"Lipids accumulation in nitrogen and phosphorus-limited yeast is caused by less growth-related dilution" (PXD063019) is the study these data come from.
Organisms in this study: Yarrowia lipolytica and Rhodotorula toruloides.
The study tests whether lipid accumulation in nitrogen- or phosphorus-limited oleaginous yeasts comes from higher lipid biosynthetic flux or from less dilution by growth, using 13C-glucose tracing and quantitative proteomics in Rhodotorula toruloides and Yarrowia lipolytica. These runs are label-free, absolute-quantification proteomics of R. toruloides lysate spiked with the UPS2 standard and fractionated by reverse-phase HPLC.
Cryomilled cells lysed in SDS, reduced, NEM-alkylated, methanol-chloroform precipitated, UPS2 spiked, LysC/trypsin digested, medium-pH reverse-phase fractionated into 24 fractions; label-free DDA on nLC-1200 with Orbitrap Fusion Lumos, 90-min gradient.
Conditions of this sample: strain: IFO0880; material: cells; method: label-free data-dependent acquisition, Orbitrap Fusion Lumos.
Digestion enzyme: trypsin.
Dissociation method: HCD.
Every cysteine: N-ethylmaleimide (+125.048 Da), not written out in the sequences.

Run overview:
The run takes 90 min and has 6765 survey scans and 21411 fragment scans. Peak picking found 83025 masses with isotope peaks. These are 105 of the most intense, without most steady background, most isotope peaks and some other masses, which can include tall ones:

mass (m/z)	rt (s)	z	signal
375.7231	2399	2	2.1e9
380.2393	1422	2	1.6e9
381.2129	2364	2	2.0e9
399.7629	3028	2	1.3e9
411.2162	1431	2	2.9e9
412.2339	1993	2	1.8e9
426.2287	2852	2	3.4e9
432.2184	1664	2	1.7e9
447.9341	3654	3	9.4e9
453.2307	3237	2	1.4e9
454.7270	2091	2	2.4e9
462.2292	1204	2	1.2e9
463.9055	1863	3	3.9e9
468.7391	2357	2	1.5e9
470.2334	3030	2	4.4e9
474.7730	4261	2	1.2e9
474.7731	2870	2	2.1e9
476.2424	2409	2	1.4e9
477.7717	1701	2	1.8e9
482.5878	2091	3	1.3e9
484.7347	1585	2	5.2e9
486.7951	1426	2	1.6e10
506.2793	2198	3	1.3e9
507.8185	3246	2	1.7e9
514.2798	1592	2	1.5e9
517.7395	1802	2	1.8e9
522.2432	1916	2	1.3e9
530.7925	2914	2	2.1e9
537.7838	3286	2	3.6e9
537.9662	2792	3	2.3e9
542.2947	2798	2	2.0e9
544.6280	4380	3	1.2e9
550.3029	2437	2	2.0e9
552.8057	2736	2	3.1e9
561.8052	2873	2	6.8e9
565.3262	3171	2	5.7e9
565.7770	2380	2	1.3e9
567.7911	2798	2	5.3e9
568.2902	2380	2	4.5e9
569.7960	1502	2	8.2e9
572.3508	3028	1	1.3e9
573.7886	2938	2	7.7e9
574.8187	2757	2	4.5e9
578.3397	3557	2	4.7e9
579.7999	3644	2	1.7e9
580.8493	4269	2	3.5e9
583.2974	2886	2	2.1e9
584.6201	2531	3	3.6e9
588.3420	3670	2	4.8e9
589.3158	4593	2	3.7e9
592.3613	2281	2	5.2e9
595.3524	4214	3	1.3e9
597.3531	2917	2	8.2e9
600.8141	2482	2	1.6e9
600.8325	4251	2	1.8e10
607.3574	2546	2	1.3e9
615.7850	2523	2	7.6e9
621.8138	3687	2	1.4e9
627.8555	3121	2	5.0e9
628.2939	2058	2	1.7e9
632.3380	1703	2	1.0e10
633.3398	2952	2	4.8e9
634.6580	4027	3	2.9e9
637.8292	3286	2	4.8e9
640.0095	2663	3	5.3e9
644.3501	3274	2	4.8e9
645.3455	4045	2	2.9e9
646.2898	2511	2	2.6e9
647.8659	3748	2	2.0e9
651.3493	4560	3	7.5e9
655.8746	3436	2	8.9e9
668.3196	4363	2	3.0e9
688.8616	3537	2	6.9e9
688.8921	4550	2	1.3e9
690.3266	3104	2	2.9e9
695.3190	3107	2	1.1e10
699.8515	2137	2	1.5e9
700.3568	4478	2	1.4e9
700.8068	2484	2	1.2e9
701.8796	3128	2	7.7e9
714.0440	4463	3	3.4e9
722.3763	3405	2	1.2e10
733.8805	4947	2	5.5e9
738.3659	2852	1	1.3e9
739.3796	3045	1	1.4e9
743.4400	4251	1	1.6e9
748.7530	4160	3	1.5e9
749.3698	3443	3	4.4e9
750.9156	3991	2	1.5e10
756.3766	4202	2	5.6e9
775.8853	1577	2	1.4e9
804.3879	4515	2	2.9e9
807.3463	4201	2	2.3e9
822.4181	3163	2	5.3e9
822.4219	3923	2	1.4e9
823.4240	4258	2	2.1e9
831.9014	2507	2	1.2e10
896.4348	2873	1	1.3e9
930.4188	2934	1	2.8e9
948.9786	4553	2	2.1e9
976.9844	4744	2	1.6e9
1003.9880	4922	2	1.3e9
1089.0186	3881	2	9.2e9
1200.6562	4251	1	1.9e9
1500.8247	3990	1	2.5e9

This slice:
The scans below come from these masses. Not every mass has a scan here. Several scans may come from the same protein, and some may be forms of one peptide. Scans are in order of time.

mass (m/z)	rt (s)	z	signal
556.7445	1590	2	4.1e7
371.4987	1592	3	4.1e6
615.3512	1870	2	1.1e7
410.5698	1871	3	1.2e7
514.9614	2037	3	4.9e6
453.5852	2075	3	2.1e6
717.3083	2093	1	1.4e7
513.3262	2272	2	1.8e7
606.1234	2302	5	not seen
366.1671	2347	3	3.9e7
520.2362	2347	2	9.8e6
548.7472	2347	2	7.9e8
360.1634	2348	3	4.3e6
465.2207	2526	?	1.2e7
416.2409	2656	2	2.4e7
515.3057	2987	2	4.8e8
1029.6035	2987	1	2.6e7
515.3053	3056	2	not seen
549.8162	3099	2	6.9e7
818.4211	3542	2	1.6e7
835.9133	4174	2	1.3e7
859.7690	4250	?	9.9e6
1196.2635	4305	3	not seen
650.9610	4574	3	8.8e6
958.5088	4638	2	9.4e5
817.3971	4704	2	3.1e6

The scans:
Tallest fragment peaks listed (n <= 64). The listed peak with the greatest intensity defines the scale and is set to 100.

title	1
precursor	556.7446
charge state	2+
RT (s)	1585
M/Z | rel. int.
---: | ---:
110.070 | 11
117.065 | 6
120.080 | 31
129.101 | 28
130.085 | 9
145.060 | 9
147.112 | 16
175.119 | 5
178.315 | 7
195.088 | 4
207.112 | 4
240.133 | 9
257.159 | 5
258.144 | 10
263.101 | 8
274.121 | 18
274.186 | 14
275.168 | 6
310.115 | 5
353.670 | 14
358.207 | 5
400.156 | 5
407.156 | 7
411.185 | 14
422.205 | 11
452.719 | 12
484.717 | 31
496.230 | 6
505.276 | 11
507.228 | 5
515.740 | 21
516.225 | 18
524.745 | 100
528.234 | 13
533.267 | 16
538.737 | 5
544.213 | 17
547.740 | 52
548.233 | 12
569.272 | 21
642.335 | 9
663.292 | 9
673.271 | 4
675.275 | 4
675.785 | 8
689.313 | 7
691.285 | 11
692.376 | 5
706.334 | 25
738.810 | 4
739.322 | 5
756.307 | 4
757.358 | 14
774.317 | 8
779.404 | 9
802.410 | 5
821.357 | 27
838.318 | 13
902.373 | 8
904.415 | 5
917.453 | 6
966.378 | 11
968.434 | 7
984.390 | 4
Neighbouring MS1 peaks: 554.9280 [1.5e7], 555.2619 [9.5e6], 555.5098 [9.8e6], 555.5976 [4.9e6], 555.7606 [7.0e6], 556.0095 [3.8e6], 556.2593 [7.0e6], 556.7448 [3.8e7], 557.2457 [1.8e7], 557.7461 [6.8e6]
Marked peaks:
y1 +K: 147.112
y2 +Q: 275.168
y3 +M(+15.99): 422.205
y4 +F: 569.272
y5 +H: 706.334
y5^2: 353.670
y6 +D: 821.357
y6^2: 411.185
y7 +F: 968.434
y7^2: 484.717
y8^2 +S: 528.234
b2 +GS: 145.060
b4 +FD: 407.156
b5 +H: 544.213
b6 +F: 691.285
b7 +M(+15.99): 838.318
b8 +Q: 966.378
y1-H2O: 129.101
y1-NH3: 130.085
y2-H2O: 257.159
y2-NH3: 258.144
y3-CH4SO: 358.207
y4-CH4SO: 505.276
y5-CH4SO: 642.335
y5-NH3: 689.313
y6-CH4SO: 757.358
y7-CH4SO^2: 452.719
b3-H2O: 274.121
b6-H2O: 673.271
b7-CH4SO: 774.317
b8-CH4SO: 902.373
a2: 117.065
a6: 663.292
precursor-CH4SO^2: 524.745
precursor-H2O^2: 547.740
precursor-NH3^2: 548.233
int(FD): 263.101
immonium H: 110.070
immonium F: 120.080
Best hit: GSFDHFM(+15.99)QK [near certain, 99%]

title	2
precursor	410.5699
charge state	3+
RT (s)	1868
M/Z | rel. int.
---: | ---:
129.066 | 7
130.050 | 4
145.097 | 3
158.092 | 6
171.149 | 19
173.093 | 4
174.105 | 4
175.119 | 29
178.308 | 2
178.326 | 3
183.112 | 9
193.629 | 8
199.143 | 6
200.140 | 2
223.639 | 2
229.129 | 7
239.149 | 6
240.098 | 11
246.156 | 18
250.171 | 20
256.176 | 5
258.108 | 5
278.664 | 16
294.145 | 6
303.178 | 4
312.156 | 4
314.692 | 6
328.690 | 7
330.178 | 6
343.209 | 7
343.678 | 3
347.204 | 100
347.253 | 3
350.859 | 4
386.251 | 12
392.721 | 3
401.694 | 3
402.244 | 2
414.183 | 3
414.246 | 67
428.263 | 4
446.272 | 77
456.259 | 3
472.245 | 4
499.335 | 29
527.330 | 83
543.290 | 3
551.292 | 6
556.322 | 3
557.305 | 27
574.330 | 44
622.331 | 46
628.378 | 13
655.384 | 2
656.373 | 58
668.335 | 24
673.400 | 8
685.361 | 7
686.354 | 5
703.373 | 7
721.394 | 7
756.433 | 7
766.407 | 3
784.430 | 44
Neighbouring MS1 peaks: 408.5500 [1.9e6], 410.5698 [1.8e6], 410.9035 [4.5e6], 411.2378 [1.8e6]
Marked peaks:
y1 +R: 175.119
y2 +A: 246.156
y3 +T: 347.204
y3^2: 174.105
y4 +V: 446.272
y4^2: 223.639
y5 +Q: 574.330
y6 +E: 703.373
b2 +VR: 256.176
b3 +S: 343.209
b4 +A: 414.246
b5 +L: 527.330
b6 +E: 656.373
b6^2: 328.690
b7 +Q: 784.430
b7^2: 392.721
y1-NH3: 158.092
y2-NH3: 229.129
y3-NH3: 330.178
y4-H2O: 428.263
y5-H2O: 556.322
y5-NH3: 557.305
y5-H2O^2: 278.664
y6-H2O: 685.361
y6-NH3^2: 343.678
b2-NH3: 239.149
a4: 386.251
a5: 499.335
a6: 628.378
a7: 756.433
int(TA-CO): 145.097
int(TA): 173.093
int(EQ-H2O): 240.098
int(EQ): 258.108
Best hit: VRSALEQVTAR [near certain, 99%]

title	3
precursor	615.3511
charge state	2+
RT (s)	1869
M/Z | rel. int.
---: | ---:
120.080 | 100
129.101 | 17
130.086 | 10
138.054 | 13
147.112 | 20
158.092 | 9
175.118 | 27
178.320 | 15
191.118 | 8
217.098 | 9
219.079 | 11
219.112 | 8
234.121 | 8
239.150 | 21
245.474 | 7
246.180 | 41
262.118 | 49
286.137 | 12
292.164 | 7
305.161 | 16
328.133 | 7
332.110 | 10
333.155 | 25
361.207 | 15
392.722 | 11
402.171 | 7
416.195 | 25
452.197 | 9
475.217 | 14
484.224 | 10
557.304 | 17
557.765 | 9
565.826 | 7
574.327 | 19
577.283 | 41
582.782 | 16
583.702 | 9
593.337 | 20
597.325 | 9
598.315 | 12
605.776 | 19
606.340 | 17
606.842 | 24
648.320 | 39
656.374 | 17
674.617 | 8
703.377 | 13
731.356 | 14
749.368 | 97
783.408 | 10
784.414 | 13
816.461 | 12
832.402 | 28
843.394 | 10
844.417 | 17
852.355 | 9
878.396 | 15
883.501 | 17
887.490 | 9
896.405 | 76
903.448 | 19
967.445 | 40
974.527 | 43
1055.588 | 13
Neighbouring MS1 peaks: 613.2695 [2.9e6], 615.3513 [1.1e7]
The same neutral mass as scan 2, at another charge and at about the same time. The peaks in common include scan 2's b6, b7^2, y1, y5 and y6.
Marked peaks:
y1 +R: 175.118
y5: 574.327
y6 +E: 703.377
y7 +L: 816.461
y8 +A: 887.490
y9 +S: 974.527
y10^2 +R: 565.826
b6: 656.374
b7^2 +Q: 392.722
b8 +V: 883.501
b10 +TA: 1055.588
y1-NH3: 158.092
y5-NH3: 557.304
b2-NH3: 239.150
precursor-H2O^2: 606.340
precursor-NH3^2: 606.842
Best hit: VRSALEQVTAR [near certain, 99%]

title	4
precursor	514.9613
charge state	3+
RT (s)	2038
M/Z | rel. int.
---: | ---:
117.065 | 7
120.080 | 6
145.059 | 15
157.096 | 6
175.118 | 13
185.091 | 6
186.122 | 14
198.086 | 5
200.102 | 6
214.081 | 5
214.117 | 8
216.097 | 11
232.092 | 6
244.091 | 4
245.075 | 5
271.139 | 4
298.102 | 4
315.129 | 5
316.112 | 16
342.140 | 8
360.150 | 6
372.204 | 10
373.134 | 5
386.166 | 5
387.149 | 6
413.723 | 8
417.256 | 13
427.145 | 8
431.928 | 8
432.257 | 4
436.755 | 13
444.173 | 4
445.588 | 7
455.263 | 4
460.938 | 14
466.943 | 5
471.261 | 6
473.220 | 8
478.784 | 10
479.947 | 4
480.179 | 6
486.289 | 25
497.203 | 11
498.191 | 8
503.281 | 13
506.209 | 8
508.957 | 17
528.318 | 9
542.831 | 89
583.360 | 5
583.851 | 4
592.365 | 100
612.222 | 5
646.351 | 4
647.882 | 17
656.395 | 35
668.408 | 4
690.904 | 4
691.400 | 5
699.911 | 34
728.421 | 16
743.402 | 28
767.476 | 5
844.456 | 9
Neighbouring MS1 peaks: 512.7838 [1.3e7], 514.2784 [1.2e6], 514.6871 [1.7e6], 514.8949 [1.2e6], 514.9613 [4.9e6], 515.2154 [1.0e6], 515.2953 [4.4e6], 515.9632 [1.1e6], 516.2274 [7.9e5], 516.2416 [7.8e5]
Marked peaks:
y3 +NRK: 417.256
y7^2: 436.755
y8^2 +V: 486.289
y9^2 +L: 542.831
y10^2 +V: 592.365
y11^2 +Q: 656.395
y12^2 +S: 699.911
y12^3: 466.943
y13^2 +G: 728.421
b2 +SG: 145.059
b3 +S: 232.092
b4 +Q: 360.150
y10-NH3^2: 583.851
y11-NH3^2: 647.882
y12-H2O^2: 690.904
y12-NH3^2: 691.400
b3-H2O: 214.081
b4-H2O: 342.140
a2: 117.065
precursor-H2O^3: 508.957
int(SQ-H2O): 198.086
int(SQ): 216.097
Best hit: SGSQVLVALRN(+0.98)NRK [very likely, 95%]

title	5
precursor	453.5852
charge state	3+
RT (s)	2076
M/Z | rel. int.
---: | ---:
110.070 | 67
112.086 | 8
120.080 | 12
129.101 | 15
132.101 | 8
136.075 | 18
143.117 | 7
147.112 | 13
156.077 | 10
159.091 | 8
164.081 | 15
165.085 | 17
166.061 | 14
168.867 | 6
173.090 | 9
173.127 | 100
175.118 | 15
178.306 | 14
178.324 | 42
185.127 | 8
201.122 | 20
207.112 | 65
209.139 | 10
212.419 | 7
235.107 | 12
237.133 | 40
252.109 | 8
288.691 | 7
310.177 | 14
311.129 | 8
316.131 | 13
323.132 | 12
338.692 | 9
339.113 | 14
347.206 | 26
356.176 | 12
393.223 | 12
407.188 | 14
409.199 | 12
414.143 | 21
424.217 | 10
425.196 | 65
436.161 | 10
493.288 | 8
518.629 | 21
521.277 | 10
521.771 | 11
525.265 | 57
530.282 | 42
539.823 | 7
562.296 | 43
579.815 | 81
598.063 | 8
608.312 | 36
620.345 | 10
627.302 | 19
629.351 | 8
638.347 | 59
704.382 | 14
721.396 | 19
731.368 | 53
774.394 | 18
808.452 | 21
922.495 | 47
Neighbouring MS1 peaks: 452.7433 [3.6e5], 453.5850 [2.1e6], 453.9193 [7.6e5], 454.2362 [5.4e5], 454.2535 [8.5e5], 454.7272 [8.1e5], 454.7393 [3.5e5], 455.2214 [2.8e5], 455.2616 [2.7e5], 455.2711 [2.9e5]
Marked peaks:
y1 +K: 147.112
y2 +Y: 310.177
y3 +N: 424.217
y4 +T: 525.265
y5 +I: 638.347
y7 +GI: 808.452
y8 +N: 922.495
y9^2 +H: 530.282
y10^2 +V: 579.815
y11^2 +V: 629.351
b2 +TV: 201.122
b6: 608.312
b7 +I: 721.396
y1-H2O: 129.101
y3-NH3: 407.188
y9-H2O^2: 521.277
y9-NH3^2: 521.771
a2: 173.127
int(VH-CO): 209.139
int(VH): 237.133
int(HN): 252.109
immonium H: 110.070
immonium Y: 136.075
Best hit: TVVHNGIITNYK [near certain, 99%]

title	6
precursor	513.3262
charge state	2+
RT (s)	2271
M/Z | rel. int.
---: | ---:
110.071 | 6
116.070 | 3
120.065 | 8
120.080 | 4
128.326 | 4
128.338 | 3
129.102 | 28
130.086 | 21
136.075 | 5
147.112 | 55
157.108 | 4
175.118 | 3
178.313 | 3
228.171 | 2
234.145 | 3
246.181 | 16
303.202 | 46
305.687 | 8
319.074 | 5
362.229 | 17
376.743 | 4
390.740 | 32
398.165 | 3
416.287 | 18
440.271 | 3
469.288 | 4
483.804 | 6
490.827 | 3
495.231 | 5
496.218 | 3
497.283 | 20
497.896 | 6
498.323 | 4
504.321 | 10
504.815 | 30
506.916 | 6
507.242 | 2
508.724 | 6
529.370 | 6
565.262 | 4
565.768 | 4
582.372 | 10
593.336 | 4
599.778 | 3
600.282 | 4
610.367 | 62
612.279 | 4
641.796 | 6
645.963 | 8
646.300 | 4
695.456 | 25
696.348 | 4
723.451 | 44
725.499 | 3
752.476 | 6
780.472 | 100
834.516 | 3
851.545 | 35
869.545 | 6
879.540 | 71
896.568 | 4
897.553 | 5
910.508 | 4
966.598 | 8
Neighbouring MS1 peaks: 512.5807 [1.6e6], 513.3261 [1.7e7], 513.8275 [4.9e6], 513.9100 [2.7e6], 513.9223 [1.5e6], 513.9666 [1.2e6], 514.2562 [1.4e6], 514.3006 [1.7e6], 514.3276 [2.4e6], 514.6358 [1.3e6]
Marked peaks:
y1 +K: 147.112
y2 +V: 246.181
y3 +G: 303.202
y4 +I: 416.287
y5 +L: 529.370
y9: 869.545
b5: 497.283
b6 +L: 610.367
b6^2: 305.687
b7 +I: 723.451
b7^2: 362.229
b8 +G: 780.472
b8^2: 390.740
b9 +V: 879.540
b9^2: 440.271
y1-H2O: 129.102
y1-NH3: 130.086
y2-H2O: 228.171
b6-NH3: 593.336
a5: 469.288
a6: 582.372
a7: 695.456
a8: 752.476
a9: 851.545
precursor-H2O^2: 504.321
precursor-NH3^2: 504.815
Best hit: RGSPVLIGVK [near certain, 99%]

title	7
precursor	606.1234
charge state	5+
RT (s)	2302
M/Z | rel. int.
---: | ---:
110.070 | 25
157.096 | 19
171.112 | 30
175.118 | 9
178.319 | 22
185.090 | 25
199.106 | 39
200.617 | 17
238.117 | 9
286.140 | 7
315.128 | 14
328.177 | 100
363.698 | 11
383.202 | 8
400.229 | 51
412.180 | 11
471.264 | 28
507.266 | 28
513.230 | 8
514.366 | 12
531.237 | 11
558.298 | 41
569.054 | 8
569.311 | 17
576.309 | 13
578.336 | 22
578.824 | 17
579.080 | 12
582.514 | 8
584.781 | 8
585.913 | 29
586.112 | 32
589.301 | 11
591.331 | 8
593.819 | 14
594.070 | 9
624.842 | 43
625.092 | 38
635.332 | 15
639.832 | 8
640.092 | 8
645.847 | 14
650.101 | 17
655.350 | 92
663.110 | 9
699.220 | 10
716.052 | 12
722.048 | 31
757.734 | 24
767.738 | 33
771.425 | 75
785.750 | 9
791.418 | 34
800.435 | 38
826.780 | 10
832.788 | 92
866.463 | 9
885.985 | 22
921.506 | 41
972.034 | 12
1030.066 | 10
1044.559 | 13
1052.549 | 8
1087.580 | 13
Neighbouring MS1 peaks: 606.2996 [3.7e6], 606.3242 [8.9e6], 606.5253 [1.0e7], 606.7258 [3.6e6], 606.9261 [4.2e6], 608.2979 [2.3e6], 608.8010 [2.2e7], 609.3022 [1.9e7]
Marked peaks:
y1 +R: 175.118
y4 +PAG: 400.229
y4^2: 200.617
y5 +A: 471.264
y6 +S: 558.298
y7 +P: 655.350
y7^2: 328.177
y8^2 +A: 363.698
y23^3: 771.425
y24^3 +S: 800.435
y25^3 +P: 832.788
y26^3 +T: 866.463
y30^5: 585.913
b2 +TP: 199.106
b3 +S: 286.140
b6 +GST: 531.237
b22^3: 722.048
b23^3 +H: 767.738
b24^3 +A: 791.418
y4-NH3: 383.202
b5-H2O: 412.180
b6-H2O: 513.230
a2: 171.112
int(PS-CO): 157.096
int(PS): 185.090
immonium H: 110.070
y30^5+i: 586.112
Best hit: TPSGSTPSPALAPRPPPRPPTTHAPSAPAGR [very likely, 90%]

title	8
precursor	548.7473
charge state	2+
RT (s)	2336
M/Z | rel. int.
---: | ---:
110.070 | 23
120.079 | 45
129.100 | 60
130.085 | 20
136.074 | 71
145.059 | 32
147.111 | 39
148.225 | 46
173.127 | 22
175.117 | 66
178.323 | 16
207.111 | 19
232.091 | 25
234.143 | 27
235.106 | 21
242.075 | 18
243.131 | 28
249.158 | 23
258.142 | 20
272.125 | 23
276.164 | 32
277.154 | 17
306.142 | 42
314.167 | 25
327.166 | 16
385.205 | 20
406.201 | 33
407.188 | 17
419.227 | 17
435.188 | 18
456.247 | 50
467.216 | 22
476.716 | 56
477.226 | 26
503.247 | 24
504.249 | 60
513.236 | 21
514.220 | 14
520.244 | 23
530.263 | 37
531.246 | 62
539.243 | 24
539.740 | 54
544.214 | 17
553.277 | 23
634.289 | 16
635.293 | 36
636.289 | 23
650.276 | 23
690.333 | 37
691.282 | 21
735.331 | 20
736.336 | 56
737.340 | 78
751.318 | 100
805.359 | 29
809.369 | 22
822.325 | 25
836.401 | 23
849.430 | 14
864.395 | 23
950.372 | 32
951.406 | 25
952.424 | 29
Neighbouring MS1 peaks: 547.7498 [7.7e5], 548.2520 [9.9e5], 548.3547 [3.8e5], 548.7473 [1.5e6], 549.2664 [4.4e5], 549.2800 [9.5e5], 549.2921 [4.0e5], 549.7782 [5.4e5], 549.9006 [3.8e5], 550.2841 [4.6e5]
Compared with scan 1, this peptide measures about 15.99 Da lighter. Shared peaks include that scan's b2, b5, b6 and y1. Shifted by that mass: scan 1's b7 to 822.325, b8 to 950.372, y3 to 406.201, y4 to 553.277, y5 to 690.333.
Marked peaks:
y1 +K: 147.111
y3 +MQ: 406.201
y4 +F: 553.277
y5 +H: 690.333
y6 +D: 805.359
y7 +F: 952.424
y7^2: 476.716
y8^2 +S: 520.244
b2 +GS: 145.059
b5 +FDH: 544.214
b6 +F: 691.282
b7 +M: 822.325
b8 +Q: 950.372
y1-H2O: 129.100
y1-NH3: 130.085
y2-NH3: 258.142
precursor-H2O^2: 539.740
immonium H: 110.070
immonium F: 120.079
Best hit: GSFDHFMQK [near certain, 99%]

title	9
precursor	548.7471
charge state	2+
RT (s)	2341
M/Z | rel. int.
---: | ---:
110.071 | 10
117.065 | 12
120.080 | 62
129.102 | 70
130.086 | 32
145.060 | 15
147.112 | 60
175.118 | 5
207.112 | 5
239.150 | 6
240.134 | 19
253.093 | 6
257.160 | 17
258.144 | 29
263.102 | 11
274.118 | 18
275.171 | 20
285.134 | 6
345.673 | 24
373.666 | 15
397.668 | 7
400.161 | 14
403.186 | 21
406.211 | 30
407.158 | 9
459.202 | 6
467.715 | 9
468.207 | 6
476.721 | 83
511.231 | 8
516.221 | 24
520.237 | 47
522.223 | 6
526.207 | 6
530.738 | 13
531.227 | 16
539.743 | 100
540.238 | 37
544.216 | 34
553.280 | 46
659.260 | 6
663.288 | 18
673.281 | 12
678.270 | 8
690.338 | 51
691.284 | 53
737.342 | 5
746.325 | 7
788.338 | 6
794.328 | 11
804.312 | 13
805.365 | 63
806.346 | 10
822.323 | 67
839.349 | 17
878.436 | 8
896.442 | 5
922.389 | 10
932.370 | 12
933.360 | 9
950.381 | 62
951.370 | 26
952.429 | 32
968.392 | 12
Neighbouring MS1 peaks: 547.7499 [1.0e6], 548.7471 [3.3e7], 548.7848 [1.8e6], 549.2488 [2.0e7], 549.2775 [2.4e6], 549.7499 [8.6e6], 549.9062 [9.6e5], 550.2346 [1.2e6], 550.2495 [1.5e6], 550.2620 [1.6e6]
Same precursor as scan 8 and at about the same time. Recurring here: scan 8's y1, y3, y4, y5, y6, y7, y7^2 and y8^2.
Marked peaks:
y1 +K: 147.112
y2 +Q: 275.171
y3 +M: 406.211
y4 +F: 553.280
y5 +H: 690.338
y5^2: 345.673
y6 +D: 805.365
y6^2: 403.186
y7 +F: 952.429
y7^2: 476.721
y8^2 +S: 520.237
b2 +GS: 145.060
b4 +FD: 407.158
b5 +H: 544.216
b6 +F: 691.284
b7 +M: 822.323
b8 +Q: 950.381
y1-H2O: 129.102
y1-NH3: 130.086
y2-H2O: 257.160
y2-NH3: 258.144
y6-NH3: 788.338
y7-H2O^2: 467.715
y7-NH3^2: 468.207
y8-H2O^2: 511.231
b3-H2O: 274.118
b5-H2O: 526.207
b7-H2O: 804.312
b8-H2O: 932.370
b8-NH3: 933.360
a2: 117.065
a5: 516.221
a6: 663.288
a7: 794.328
a8: 922.389
precursor-H2O^2: 539.743
precursor-NH3^2: 540.238
int(DH): 253.093
int(FD): 263.102
int(HF): 285.134
int(FDH): 400.161
immonium H: 110.071
immonium F: 120.080
Best hit: GSFDHFMQK [near certain, 99%]

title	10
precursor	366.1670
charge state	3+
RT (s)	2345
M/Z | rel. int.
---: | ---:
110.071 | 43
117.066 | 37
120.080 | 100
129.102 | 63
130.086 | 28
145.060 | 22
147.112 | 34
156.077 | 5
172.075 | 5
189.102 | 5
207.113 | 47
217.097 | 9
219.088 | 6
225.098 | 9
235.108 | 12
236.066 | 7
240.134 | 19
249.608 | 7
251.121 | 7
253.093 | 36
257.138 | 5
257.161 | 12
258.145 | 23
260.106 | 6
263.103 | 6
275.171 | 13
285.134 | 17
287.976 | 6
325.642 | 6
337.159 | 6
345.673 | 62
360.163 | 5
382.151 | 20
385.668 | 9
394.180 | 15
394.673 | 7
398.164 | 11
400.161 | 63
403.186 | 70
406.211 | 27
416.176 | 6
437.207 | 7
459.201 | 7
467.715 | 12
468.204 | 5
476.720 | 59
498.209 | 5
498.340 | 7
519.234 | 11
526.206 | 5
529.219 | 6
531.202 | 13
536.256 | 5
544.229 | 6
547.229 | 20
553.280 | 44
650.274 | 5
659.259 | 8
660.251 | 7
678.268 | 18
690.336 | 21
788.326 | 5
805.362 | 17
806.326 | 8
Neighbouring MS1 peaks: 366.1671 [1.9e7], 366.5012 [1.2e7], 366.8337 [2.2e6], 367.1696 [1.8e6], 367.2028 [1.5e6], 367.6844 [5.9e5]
Same neutral mass as scan 9, in a different charge state and at about the same time. Shared peaks include scan 9's y2, y3, y4, y5, y5^2, y6, y6^2 and y7^2.
Marked peaks:
y1 +K: 147.112
y2 +Q: 275.171
y3 +M: 406.211
y4 +F: 553.280
y5 +H: 690.336
y5^2: 345.673
y6 +D: 805.362
y6^2: 403.186
y7^2 +F: 476.720
b2 +GS: 145.060
y1-H2O: 129.102
y1-NH3: 130.086
y2-H2O: 257.161
y2-NH3: 258.145
y4-NH3: 536.256
y5-NH3^2: 337.159
y6-H2O^2: 394.180
y6-NH3^2: 394.673
y7-H2O^2: 467.715
y7-NH3^2: 468.204
b5-H2O: 526.206
a2: 117.066
precursor-H2O^3: 360.163
int(SF-CO): 207.113
int(SF-H2O): 217.097
int(DH-CO): 225.098
int(SF): 235.108
int(DH): 253.093
int(HF-CO): 257.138
int(MQ): 260.106
int(FD): 263.103
int(HF): 285.134
int(FDH): 400.161
int(HFM): 416.176
int(DHFM): 531.202
int(HFMQ): 544.229
int(FDHF): 547.229
immonium H: 110.071
immonium F: 120.080
Best hit: GSFDHFMQK [near certain, 99%]

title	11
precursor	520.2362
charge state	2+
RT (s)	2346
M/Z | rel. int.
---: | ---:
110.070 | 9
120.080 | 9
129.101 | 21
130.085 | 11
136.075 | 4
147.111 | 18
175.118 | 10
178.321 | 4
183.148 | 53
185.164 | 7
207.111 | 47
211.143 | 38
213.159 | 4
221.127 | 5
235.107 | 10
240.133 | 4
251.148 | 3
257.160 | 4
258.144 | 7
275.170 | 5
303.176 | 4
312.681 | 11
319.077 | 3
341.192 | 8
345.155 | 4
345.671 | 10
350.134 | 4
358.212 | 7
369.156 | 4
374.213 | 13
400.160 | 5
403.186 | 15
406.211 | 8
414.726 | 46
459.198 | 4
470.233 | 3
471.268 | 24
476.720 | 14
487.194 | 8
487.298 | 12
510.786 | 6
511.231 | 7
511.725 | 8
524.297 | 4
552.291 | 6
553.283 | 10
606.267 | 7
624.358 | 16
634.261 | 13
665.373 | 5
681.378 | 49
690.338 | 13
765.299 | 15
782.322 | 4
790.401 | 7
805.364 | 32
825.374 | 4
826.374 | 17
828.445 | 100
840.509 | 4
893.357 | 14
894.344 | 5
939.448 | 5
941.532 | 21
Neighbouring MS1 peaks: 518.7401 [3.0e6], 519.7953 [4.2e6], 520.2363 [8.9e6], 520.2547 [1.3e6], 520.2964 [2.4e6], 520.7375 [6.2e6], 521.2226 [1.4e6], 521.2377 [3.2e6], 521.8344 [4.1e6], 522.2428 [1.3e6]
Relative to scan 10, this peptide measures about 57.02 Da lighter. The two peak together, so the shorter may have broken off the longer in the ion source. Recurring here: scan 10's y2, y3, y4, y5, y5^2, y6, y6^2 and y7^2.
Marked peaks:
y1 +K: 147.111
y2 +Q: 275.170
y3 +M: 406.211
y4 +F: 553.283
y5 +H: 690.338
y5^2: 345.671
y6 +D: 805.364
y6^2: 403.186
y7^2 +F: 476.720
b2 +SF: 235.107
b3 +D: 350.134
b4 +H: 487.194
b5 +F: 634.261
b6 +M: 765.299
b7 +Q: 893.357
y1-H2O: 129.101
y1-NH3: 130.085
y2-H2O: 257.160
y2-NH3: 258.144
a2: 207.111
a4: 459.198
a5: 606.267
precursor-H2O^2: 511.231
precursor-NH3^2: 511.725
int(FDH): 400.160
immonium H: 110.070
immonium F: 120.080
Best hit: SFDHFMQK [near certain, 99%]

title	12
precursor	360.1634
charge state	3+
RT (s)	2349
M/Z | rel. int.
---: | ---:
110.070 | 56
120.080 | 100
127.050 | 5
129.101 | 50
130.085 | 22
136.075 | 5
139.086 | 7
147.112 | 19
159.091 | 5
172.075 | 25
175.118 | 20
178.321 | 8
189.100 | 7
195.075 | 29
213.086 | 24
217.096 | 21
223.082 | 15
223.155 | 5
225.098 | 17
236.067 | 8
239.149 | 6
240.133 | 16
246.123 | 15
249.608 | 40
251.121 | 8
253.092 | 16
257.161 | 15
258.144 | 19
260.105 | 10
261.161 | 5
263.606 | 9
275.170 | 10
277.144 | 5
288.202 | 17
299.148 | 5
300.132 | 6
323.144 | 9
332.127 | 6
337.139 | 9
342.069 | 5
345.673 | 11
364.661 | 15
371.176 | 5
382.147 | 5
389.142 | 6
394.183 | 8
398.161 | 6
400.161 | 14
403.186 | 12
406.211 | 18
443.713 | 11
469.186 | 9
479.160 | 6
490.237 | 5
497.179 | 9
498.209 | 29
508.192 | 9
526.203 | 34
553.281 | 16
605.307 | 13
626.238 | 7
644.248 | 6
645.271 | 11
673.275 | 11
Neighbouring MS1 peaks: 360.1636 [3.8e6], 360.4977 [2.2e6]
Relative to scan 10, the neutral mass is about 18.01 Da lighter. Shared peaks include that scan's y1, y2, y3, y4, y5^2 and y6^2. Shifted by that mass: scan 10's b2 to 127.050.
Marked peaks:
y1 +K: 147.112
y2 +Q: 275.170
y3 +M: 406.211
y4 +F: 553.281
y4^2: 277.144
y5^2 +H: 345.673
y6^2 +D: 403.186
b2 +GS(-18.01): 127.050
b4 +FD: 389.142
b5 +H: 526.203
b5^2: 263.606
b6 +F: 673.275
b6^2: 337.139
y1-H2O: 129.101
y1-NH3: 130.085
y2-H2O: 257.161
y2-NH3: 258.144
y6-H2O^2: 394.183
b5-H2O: 508.192
a3: 246.123
a5: 498.209
int(S(-18.01)F-CO): 189.100
int(S(-18.01)F): 217.096
int(DH-CO): 225.098
int(DH): 253.092
int(MQ): 260.105
int(FDH): 400.161
immonium H: 110.070
immonium F: 120.080
Best hit: GS(-18.01)FDHFMQK [likely, 70%]; GSFD(-18.01)HFMQK [long shot, 20%]; other [long shot, 10%]
These differ only in where the modification sits.

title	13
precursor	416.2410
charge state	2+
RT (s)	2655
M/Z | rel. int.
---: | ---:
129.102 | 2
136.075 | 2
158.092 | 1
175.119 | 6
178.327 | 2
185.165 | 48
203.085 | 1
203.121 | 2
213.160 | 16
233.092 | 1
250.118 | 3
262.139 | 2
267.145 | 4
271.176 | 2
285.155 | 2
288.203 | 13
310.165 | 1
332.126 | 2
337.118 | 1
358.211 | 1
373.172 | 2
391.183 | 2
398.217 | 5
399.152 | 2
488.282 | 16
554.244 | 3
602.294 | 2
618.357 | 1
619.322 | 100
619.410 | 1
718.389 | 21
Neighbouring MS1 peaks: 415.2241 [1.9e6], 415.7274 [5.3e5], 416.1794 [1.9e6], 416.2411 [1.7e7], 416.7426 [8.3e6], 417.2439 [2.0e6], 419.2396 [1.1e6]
Marked peaks:
y1 +R: 175.119
y2 +L: 288.203
y4 +AE: 488.282
y5 +M: 619.322
y5^2: 310.165
y6 +V: 718.389
b2 +IV: 213.160
y1-NH3: 158.092
y2-NH3: 271.176
y5-NH3: 602.294
a2: 185.165
int(MA): 203.085
int(MAE): 332.126
Best hit: IVMAELR [near certain, 99%]

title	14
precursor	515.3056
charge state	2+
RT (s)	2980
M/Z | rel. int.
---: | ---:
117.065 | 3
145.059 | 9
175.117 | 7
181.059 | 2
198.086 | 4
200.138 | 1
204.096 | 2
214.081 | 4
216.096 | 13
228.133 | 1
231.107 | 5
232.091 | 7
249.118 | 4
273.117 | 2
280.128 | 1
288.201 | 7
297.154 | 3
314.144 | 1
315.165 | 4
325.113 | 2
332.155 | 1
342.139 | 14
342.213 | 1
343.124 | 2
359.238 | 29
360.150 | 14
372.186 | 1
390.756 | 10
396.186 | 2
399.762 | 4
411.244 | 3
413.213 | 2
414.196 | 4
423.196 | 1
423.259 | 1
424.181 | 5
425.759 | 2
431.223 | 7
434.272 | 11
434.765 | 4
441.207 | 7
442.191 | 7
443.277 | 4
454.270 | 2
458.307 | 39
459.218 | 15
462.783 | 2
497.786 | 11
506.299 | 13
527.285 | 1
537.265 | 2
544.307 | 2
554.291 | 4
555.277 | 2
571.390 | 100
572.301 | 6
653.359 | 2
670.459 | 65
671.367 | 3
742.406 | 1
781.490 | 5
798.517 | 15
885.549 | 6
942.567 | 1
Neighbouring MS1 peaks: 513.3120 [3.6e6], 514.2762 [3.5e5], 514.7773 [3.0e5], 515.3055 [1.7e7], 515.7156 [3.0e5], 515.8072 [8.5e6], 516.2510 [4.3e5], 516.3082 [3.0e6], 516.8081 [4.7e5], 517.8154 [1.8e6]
Compared with scan 4, this peptide measures about 513.27 Da lighter. Recurring here: that scan's b2, b3 and b4. Shifted by that mass, divided by the ion's charge: scan 4's y11^2 to 399.762 (y7^2 here), y12^2 to 443.277 (y8^2 here).
Marked peaks:
y1 +R: 175.117
y2 +L: 288.201
y3 +A: 359.238
y4 +V: 458.307
y5 +L: 571.390
y6 +V: 670.459
y7 +Q: 798.517
y7^2: 399.762
y8 +S: 885.549
y8^2: 443.277
y9 +G: 942.567
b2 +SG: 145.059
b3 +S: 232.091
b4 +Q: 360.150
b5 +V: 459.218
b6 +L: 572.301
b7 +V: 671.367
b8 +A: 742.406
y3-NH3: 342.213
y7-NH3: 781.490
y8-H2O^2: 434.272
y8-NH3^2: 434.765
y9-H2O^2: 462.783
b3-H2O: 214.081
b4-H2O: 342.139
b4-NH3: 343.124
b5-H2O: 441.207
b5-NH3: 442.191
b6-H2O: 554.291
b6-NH3: 555.277
b7-H2O: 653.359
a2: 117.065
a3: 204.096
a4: 332.155
a5: 431.223
a6: 544.307
precursor-H2O^2: 506.299
int(SQ-H2O): 198.086
int(QV-CO): 200.138
int(SQ): 216.096
int(QV): 228.133
int(GSQ): 273.117
int(SQV-H2O): 297.154
int(SQV): 315.165
int(GSQV): 372.186
Best hit: SGSQVLVALR [near certain, 99%]

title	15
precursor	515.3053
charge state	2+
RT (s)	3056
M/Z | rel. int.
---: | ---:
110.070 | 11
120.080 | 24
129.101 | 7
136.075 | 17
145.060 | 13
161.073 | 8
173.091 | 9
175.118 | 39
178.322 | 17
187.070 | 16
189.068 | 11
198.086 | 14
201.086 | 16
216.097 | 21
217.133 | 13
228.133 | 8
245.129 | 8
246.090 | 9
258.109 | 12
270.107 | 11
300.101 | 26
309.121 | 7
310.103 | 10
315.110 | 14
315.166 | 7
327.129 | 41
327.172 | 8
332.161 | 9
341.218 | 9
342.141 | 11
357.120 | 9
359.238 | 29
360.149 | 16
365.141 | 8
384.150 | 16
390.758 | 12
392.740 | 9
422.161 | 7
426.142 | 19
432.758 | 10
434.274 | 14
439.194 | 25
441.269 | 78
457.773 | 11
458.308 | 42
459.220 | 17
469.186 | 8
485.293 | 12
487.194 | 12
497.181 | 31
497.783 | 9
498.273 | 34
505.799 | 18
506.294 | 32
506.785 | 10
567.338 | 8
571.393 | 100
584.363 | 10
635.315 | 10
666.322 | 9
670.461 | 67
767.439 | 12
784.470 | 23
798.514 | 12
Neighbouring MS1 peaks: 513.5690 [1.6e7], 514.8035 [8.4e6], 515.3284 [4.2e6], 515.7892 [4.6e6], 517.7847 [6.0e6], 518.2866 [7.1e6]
The same precursor as scan 14. Shared peaks include scan 14's b4, b5, y1, y3, y4, y5, y6 and y7.
Marked peaks:
y1 +R: 175.118
y3 +AL: 359.238
y4 +V: 458.308
y5 +L: 571.393
y6 +V: 670.461
y7 +Q: 798.514
b2 +SG: 145.060
b4 +SQ: 360.149
b5 +V: 459.220
y8-H2O^2: 434.274
b4-H2O: 342.141
precursor-H2O^2: 506.294
precursor-NH3^2: 506.785
int(SQV): 315.166
int(QVL): 341.218
Best hit: SGSQVLVALR [near certain, 99%]

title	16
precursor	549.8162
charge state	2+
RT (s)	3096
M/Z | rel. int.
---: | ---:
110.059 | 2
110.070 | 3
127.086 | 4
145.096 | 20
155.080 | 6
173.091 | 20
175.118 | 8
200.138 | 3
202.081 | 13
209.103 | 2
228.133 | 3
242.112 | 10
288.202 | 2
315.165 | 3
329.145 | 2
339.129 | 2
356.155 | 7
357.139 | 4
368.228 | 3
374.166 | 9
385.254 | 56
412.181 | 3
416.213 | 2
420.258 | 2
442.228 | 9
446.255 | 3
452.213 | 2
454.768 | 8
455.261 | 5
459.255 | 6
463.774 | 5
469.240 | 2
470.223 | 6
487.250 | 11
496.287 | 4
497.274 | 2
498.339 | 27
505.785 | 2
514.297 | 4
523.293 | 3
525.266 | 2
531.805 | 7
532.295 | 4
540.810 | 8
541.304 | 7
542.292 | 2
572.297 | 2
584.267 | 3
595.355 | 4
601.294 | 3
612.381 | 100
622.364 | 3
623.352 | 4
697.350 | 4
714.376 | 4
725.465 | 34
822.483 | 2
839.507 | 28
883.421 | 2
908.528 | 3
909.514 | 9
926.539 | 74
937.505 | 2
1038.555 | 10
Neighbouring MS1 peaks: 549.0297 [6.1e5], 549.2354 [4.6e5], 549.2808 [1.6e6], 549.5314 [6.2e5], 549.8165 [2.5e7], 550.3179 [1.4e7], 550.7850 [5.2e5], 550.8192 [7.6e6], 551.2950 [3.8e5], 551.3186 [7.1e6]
Marked peaks:
y1 +R: 175.118
y2 +I: 288.202
y3 +P: 385.254
y4 +L: 498.339
y5 +N: 612.381
y6 +I: 725.465
y7 +N: 839.507
y7^2: 420.258
y8 +S: 926.539
y8^2: 463.774
y9^2 +T: 514.297
b2 +AT: 173.091
b4 +SN: 374.166
b5 +I: 487.250
b6 +N: 601.294
b7 +L: 714.376
y3-NH3: 368.228
y5-NH3: 595.355
y7-NH3: 822.483
y8-H2O: 908.528
y8-NH3: 909.514
y8-H2O^2: 454.768
y8-NH3^2: 455.261
y9-NH3^2: 505.785
b2-H2O: 155.080
b3-H2O: 242.112
b4-H2O: 356.155
b4-NH3: 357.139
b5-H2O: 469.240
b5-NH3: 470.223
b6-NH3: 584.267
b7-NH3: 697.350
a2: 145.096
a5: 459.255
precursor-H2O^2: 540.810
precursor-NH3^2: 541.304
int(NI-CO): 200.138
int(SN): 202.081
int(NI): 228.133
int(SNI): 315.165
int(TSNI): 416.213
Best hit: ATSNINLPIR [near certain, 99%]

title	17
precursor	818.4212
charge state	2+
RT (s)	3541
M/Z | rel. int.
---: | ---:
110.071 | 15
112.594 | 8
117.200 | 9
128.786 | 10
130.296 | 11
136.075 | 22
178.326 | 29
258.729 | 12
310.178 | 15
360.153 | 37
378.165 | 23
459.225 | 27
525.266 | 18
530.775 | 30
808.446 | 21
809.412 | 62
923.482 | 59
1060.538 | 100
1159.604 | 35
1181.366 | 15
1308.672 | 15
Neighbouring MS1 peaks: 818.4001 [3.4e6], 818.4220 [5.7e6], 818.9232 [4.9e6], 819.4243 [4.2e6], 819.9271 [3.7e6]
Against scan 5, the neutral mass is about 277.09 Da heavier. Shared peaks include scan 5's y2, y4 and y7.
Marked peaks:
y2 +YK: 310.178
y4 +TN: 525.266
y7 +GII: 808.446
y8 +N(+0.98): 923.482
y9 +H: 1060.538
y9^2: 530.775
y10 +V: 1159.604
b3 +EFT: 378.165
b3-H2O: 360.153
b4-H2O: 459.225
b12-H2O: 1308.672
precursor-H2O^2: 809.412
immonium H: 110.071
immonium Y: 136.075
Best hit: EFTVVHN(+0.98)GIITNYK [near certain, 98%]

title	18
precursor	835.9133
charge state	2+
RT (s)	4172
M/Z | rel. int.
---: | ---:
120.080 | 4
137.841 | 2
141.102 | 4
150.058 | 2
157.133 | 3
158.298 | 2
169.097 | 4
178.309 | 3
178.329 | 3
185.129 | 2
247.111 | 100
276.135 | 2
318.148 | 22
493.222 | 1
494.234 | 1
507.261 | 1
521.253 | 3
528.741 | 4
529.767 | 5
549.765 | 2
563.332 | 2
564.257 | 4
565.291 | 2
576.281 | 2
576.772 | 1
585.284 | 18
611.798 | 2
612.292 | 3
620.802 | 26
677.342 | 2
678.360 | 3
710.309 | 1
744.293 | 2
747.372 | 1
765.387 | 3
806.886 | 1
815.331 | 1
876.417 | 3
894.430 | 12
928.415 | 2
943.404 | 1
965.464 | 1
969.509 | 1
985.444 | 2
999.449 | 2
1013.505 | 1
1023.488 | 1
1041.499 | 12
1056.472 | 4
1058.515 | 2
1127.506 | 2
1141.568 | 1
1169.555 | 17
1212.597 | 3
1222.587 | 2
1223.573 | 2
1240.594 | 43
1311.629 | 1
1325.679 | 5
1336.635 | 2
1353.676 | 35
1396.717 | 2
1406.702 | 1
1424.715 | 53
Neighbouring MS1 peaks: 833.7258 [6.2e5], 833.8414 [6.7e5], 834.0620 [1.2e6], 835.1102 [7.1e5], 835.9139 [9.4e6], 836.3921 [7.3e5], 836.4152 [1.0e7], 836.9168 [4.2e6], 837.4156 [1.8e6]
Marked peaks:
y1 +M: 150.058
y2 +P: 247.111
y3 +A: 318.148
b2 +AI: 185.129
b5 +LQH: 563.332
b6 +D: 678.360
b7 +S: 765.387
b8 +E: 894.430
b9 +F: 1041.499
b9^2: 521.253
b10 +Q: 1169.555
b10^2: 585.284
b11 +A: 1240.594
b11^2: 620.802
b12 +I: 1353.676
b12^2: 677.342
b13 +A: 1424.715
b7-H2O: 747.372
b8-H2O: 876.417
b9-H2O: 1023.488
b10-H2O^2: 576.281
b10-NH3^2: 576.772
b11-H2O: 1222.587
b11-NH3: 1223.573
b11-H2O^2: 611.798
b11-NH3^2: 612.292
b13-H2O: 1406.702
a2: 157.133
a9: 1013.505
a10: 1141.568
a11: 1212.597
a12: 1325.679
a13: 1396.717
int(AP-CO): 141.102
int(AP): 169.097
int(FQ): 276.135
int(LQHD): 494.234
immonium F: 120.080
Best hit: AILQHDSEFQAIAPM [near certain, 99%]

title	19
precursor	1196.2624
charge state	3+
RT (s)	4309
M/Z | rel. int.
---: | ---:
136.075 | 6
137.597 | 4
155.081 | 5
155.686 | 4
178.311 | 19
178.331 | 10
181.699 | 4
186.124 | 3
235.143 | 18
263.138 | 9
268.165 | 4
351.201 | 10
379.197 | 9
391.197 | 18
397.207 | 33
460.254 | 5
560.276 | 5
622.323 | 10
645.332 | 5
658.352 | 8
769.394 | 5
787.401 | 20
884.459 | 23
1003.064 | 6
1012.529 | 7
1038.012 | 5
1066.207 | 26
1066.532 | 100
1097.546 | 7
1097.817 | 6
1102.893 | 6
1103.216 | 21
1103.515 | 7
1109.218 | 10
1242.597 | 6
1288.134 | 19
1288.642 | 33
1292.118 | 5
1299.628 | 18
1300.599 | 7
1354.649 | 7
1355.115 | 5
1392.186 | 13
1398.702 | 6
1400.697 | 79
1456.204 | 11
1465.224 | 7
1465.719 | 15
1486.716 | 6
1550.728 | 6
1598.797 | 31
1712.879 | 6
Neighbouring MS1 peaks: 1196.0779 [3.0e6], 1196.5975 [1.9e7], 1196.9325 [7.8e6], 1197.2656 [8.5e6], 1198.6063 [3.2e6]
Marked peaks:
y5: 460.254
y7 +NA: 645.332
y13: 1242.597
y14 +G: 1299.628
y15 +V: 1398.702
y17 +LS: 1598.797
y30^2: 1465.224
y33^3 +PGL: 1066.207
b2 +YV: 263.138
b3 +Q: 391.197
b6 +PGL: 658.352
b7 +E: 787.401
b8 +P: 884.459
b10 +GA: 1012.529
b25^2: 1288.134
b27^2 +QP: 1400.697
y30-H2O^2: 1456.204
b7-H2O: 769.394
b27-NH3^2: 1392.186
a2: 235.143
int(PG): 155.081
int(PGL): 268.165
int(PGLE): 397.207
immonium Y: 136.075
b25^2+i: 1288.642
y30^2+i: 1465.719
Best hit: YVQPGLEPGAPAVDSLEQHLSVGTEQPAANAGGQAK [very likely, 90%]

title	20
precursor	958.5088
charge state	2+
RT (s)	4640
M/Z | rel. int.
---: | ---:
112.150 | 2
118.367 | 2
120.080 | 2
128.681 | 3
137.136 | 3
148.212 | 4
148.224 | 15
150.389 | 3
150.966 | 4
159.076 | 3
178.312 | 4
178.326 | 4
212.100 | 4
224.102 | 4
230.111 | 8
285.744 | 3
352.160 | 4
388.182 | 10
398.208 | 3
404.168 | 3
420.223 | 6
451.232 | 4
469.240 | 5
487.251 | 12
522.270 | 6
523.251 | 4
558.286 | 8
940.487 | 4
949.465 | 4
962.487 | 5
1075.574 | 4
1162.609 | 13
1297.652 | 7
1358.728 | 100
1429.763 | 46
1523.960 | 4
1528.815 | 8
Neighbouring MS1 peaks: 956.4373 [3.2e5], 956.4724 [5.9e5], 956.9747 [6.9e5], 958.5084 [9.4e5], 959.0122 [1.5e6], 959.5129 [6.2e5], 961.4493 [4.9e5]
Marked peaks:
y3 +SWK: 420.223
y8: 962.487
y9 +L: 1075.574
y10 +S: 1162.609
y12 +PV: 1358.728
y13 +A: 1429.763
y14 +V: 1528.815
b2 +AS: 159.076
b4 +TQ: 388.182
b5 +V: 487.251
b6 +A: 558.286
b5-H2O: 469.240
int(TQ-H2O): 212.100
int(TQ): 230.111
Best hit: ASTQVAPVSLSNIEVSWK [very likely, 90%]

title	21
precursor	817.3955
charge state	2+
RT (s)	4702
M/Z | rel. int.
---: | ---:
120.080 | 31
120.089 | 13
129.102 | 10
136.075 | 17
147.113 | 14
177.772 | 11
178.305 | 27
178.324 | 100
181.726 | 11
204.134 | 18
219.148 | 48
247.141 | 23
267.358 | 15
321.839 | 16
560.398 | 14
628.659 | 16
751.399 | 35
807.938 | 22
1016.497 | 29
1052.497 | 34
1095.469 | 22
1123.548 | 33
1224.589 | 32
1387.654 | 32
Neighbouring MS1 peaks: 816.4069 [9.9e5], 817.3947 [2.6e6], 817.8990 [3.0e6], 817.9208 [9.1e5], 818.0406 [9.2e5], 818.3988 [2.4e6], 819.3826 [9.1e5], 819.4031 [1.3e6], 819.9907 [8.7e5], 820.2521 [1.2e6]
Marked peaks:
y1 +K: 147.113
y2 +G: 204.134
y7: 751.399
y9 +DW: 1052.497
y10 +A: 1123.548
y11 +T: 1224.589
y12 +Y: 1387.654
b2 +FV: 247.141
y1-H2O: 129.102
a2: 219.148
immonium F: 120.080
immonium Y: 136.075
Best hit: FVYTADWGETFIGK [very likely, 95%]

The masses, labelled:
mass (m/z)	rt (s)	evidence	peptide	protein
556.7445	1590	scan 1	GSFDHFM(+15.99)QK	D-fructose-6-phosphate amidotransferase (A0A511KC35)
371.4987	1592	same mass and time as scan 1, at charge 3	GSFDHFM(+15.99)QK	D-fructose-6-phosphate amidotransferase (A0A511KC35)
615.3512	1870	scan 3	VRSALEQVTAR	D-fructose-6-phosphate amidotransferase (A0A511KC35)
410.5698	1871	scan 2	VRSALEQVTAR	D-fructose-6-phosphate amidotransferase (A0A511KC35)
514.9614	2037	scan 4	SGSQVLVALRN(+0.98)NRK	Small nuclear ribonucleoprotein Sm D2 (A0A061BHK0)
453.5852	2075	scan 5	TVVHNGIITNYK	D-fructose-6-phosphate amidotransferase (A0A511KC35)
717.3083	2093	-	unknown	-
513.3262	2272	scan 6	RGSPVLIGVK	D-fructose-6-phosphate amidotransferase (A0A511KC35)
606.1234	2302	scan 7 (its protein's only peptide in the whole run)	TPSGSTPSPALAPRPPPRPPTTHAPSAPAGR	mitogen-activated protein kinase kinase (A0A2T0A9M0) (rests on one peptide)
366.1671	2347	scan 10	GSFDHFMQK	D-fructose-6-phosphate amidotransferase (A0A511KC35)
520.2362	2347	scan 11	SFDHFMQK	D-fructose-6-phosphate amidotransferase (A0A511KC35)
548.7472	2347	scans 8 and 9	GSFDHFMQK	D-fructose-6-phosphate amidotransferase (A0A511KC35)
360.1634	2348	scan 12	GS(-18.01)FDHFMQK (site uncertain)	D-fructose-6-phosphate amidotransferase (A0A511KC35)
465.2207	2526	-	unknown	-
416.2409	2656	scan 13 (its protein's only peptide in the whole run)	IVMAELR	Quinate transporter (A0A2T0ACF5) (rests on one peptide)
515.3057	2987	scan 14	SGSQVLVALR	Small nuclear ribonucleoprotein Sm D2 (A0A061BHK0)
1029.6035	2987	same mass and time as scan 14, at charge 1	SGSQVLVALR	Small nuclear ribonucleoprotein Sm D2 (A0A061BHK0)
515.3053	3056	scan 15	SGSQVLVALR	Small nuclear ribonucleoprotein Sm D2 (A0A061BHK0)
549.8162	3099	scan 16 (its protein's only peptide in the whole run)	ATSNINLPIR	BY PROTMAP: gi|814542916|emb|CEQ39947.1| SPOSA6832_01515, partial [Sporidiobolus salmonicolor] (A0A0K3CHE6) (rests on one peptide)
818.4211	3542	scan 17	EFTVVHN(+0.98)GIITNYK	D-fructose-6-phosphate amidotransferase (A0A511KC35)
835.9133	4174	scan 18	AILQHDSEFQAIAPM	D-fructose-6-phosphate amidotransferase (A0A511KC35)
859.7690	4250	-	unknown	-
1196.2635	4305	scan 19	YVQPGLEPGAPAVDSLEQHLSVGTEQPAANAGGQAK	D-fructose-6-phosphate amidotransferase (A0A511KC35)
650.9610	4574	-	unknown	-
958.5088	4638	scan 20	ASTQVAPVSLSNIEVSWK	Cytochrome c oxidase subunit IV (A0A2T0AC31)
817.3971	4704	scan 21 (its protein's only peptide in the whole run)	FVYTADWGETFIGK	acylaminoacyl-peptidase (A0A0K3CPB2) (rests on one peptide)

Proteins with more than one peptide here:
- Scans 1, 2, 3, 5, 6, 8, 9, 10, 11, 12, 17, 18 and 19: 8 peptides of D-fructose-6-phosphate amidotransferase (Rt10032_c03g1513, A0A511KC35). These scans cover residues 525-560, 1059-1072, 1145-1154, 1287-1295, 1487-1501 and 1570-1580 of its 1649 residues.
- Scans 4, 14 and 15: 2 peptides of Small nuclear ribonucleoprotein Sm D2 (FGENESH: predicted gene_2.609, A0A061BHK0). These scans cover residues 42-55 of its 113 residues.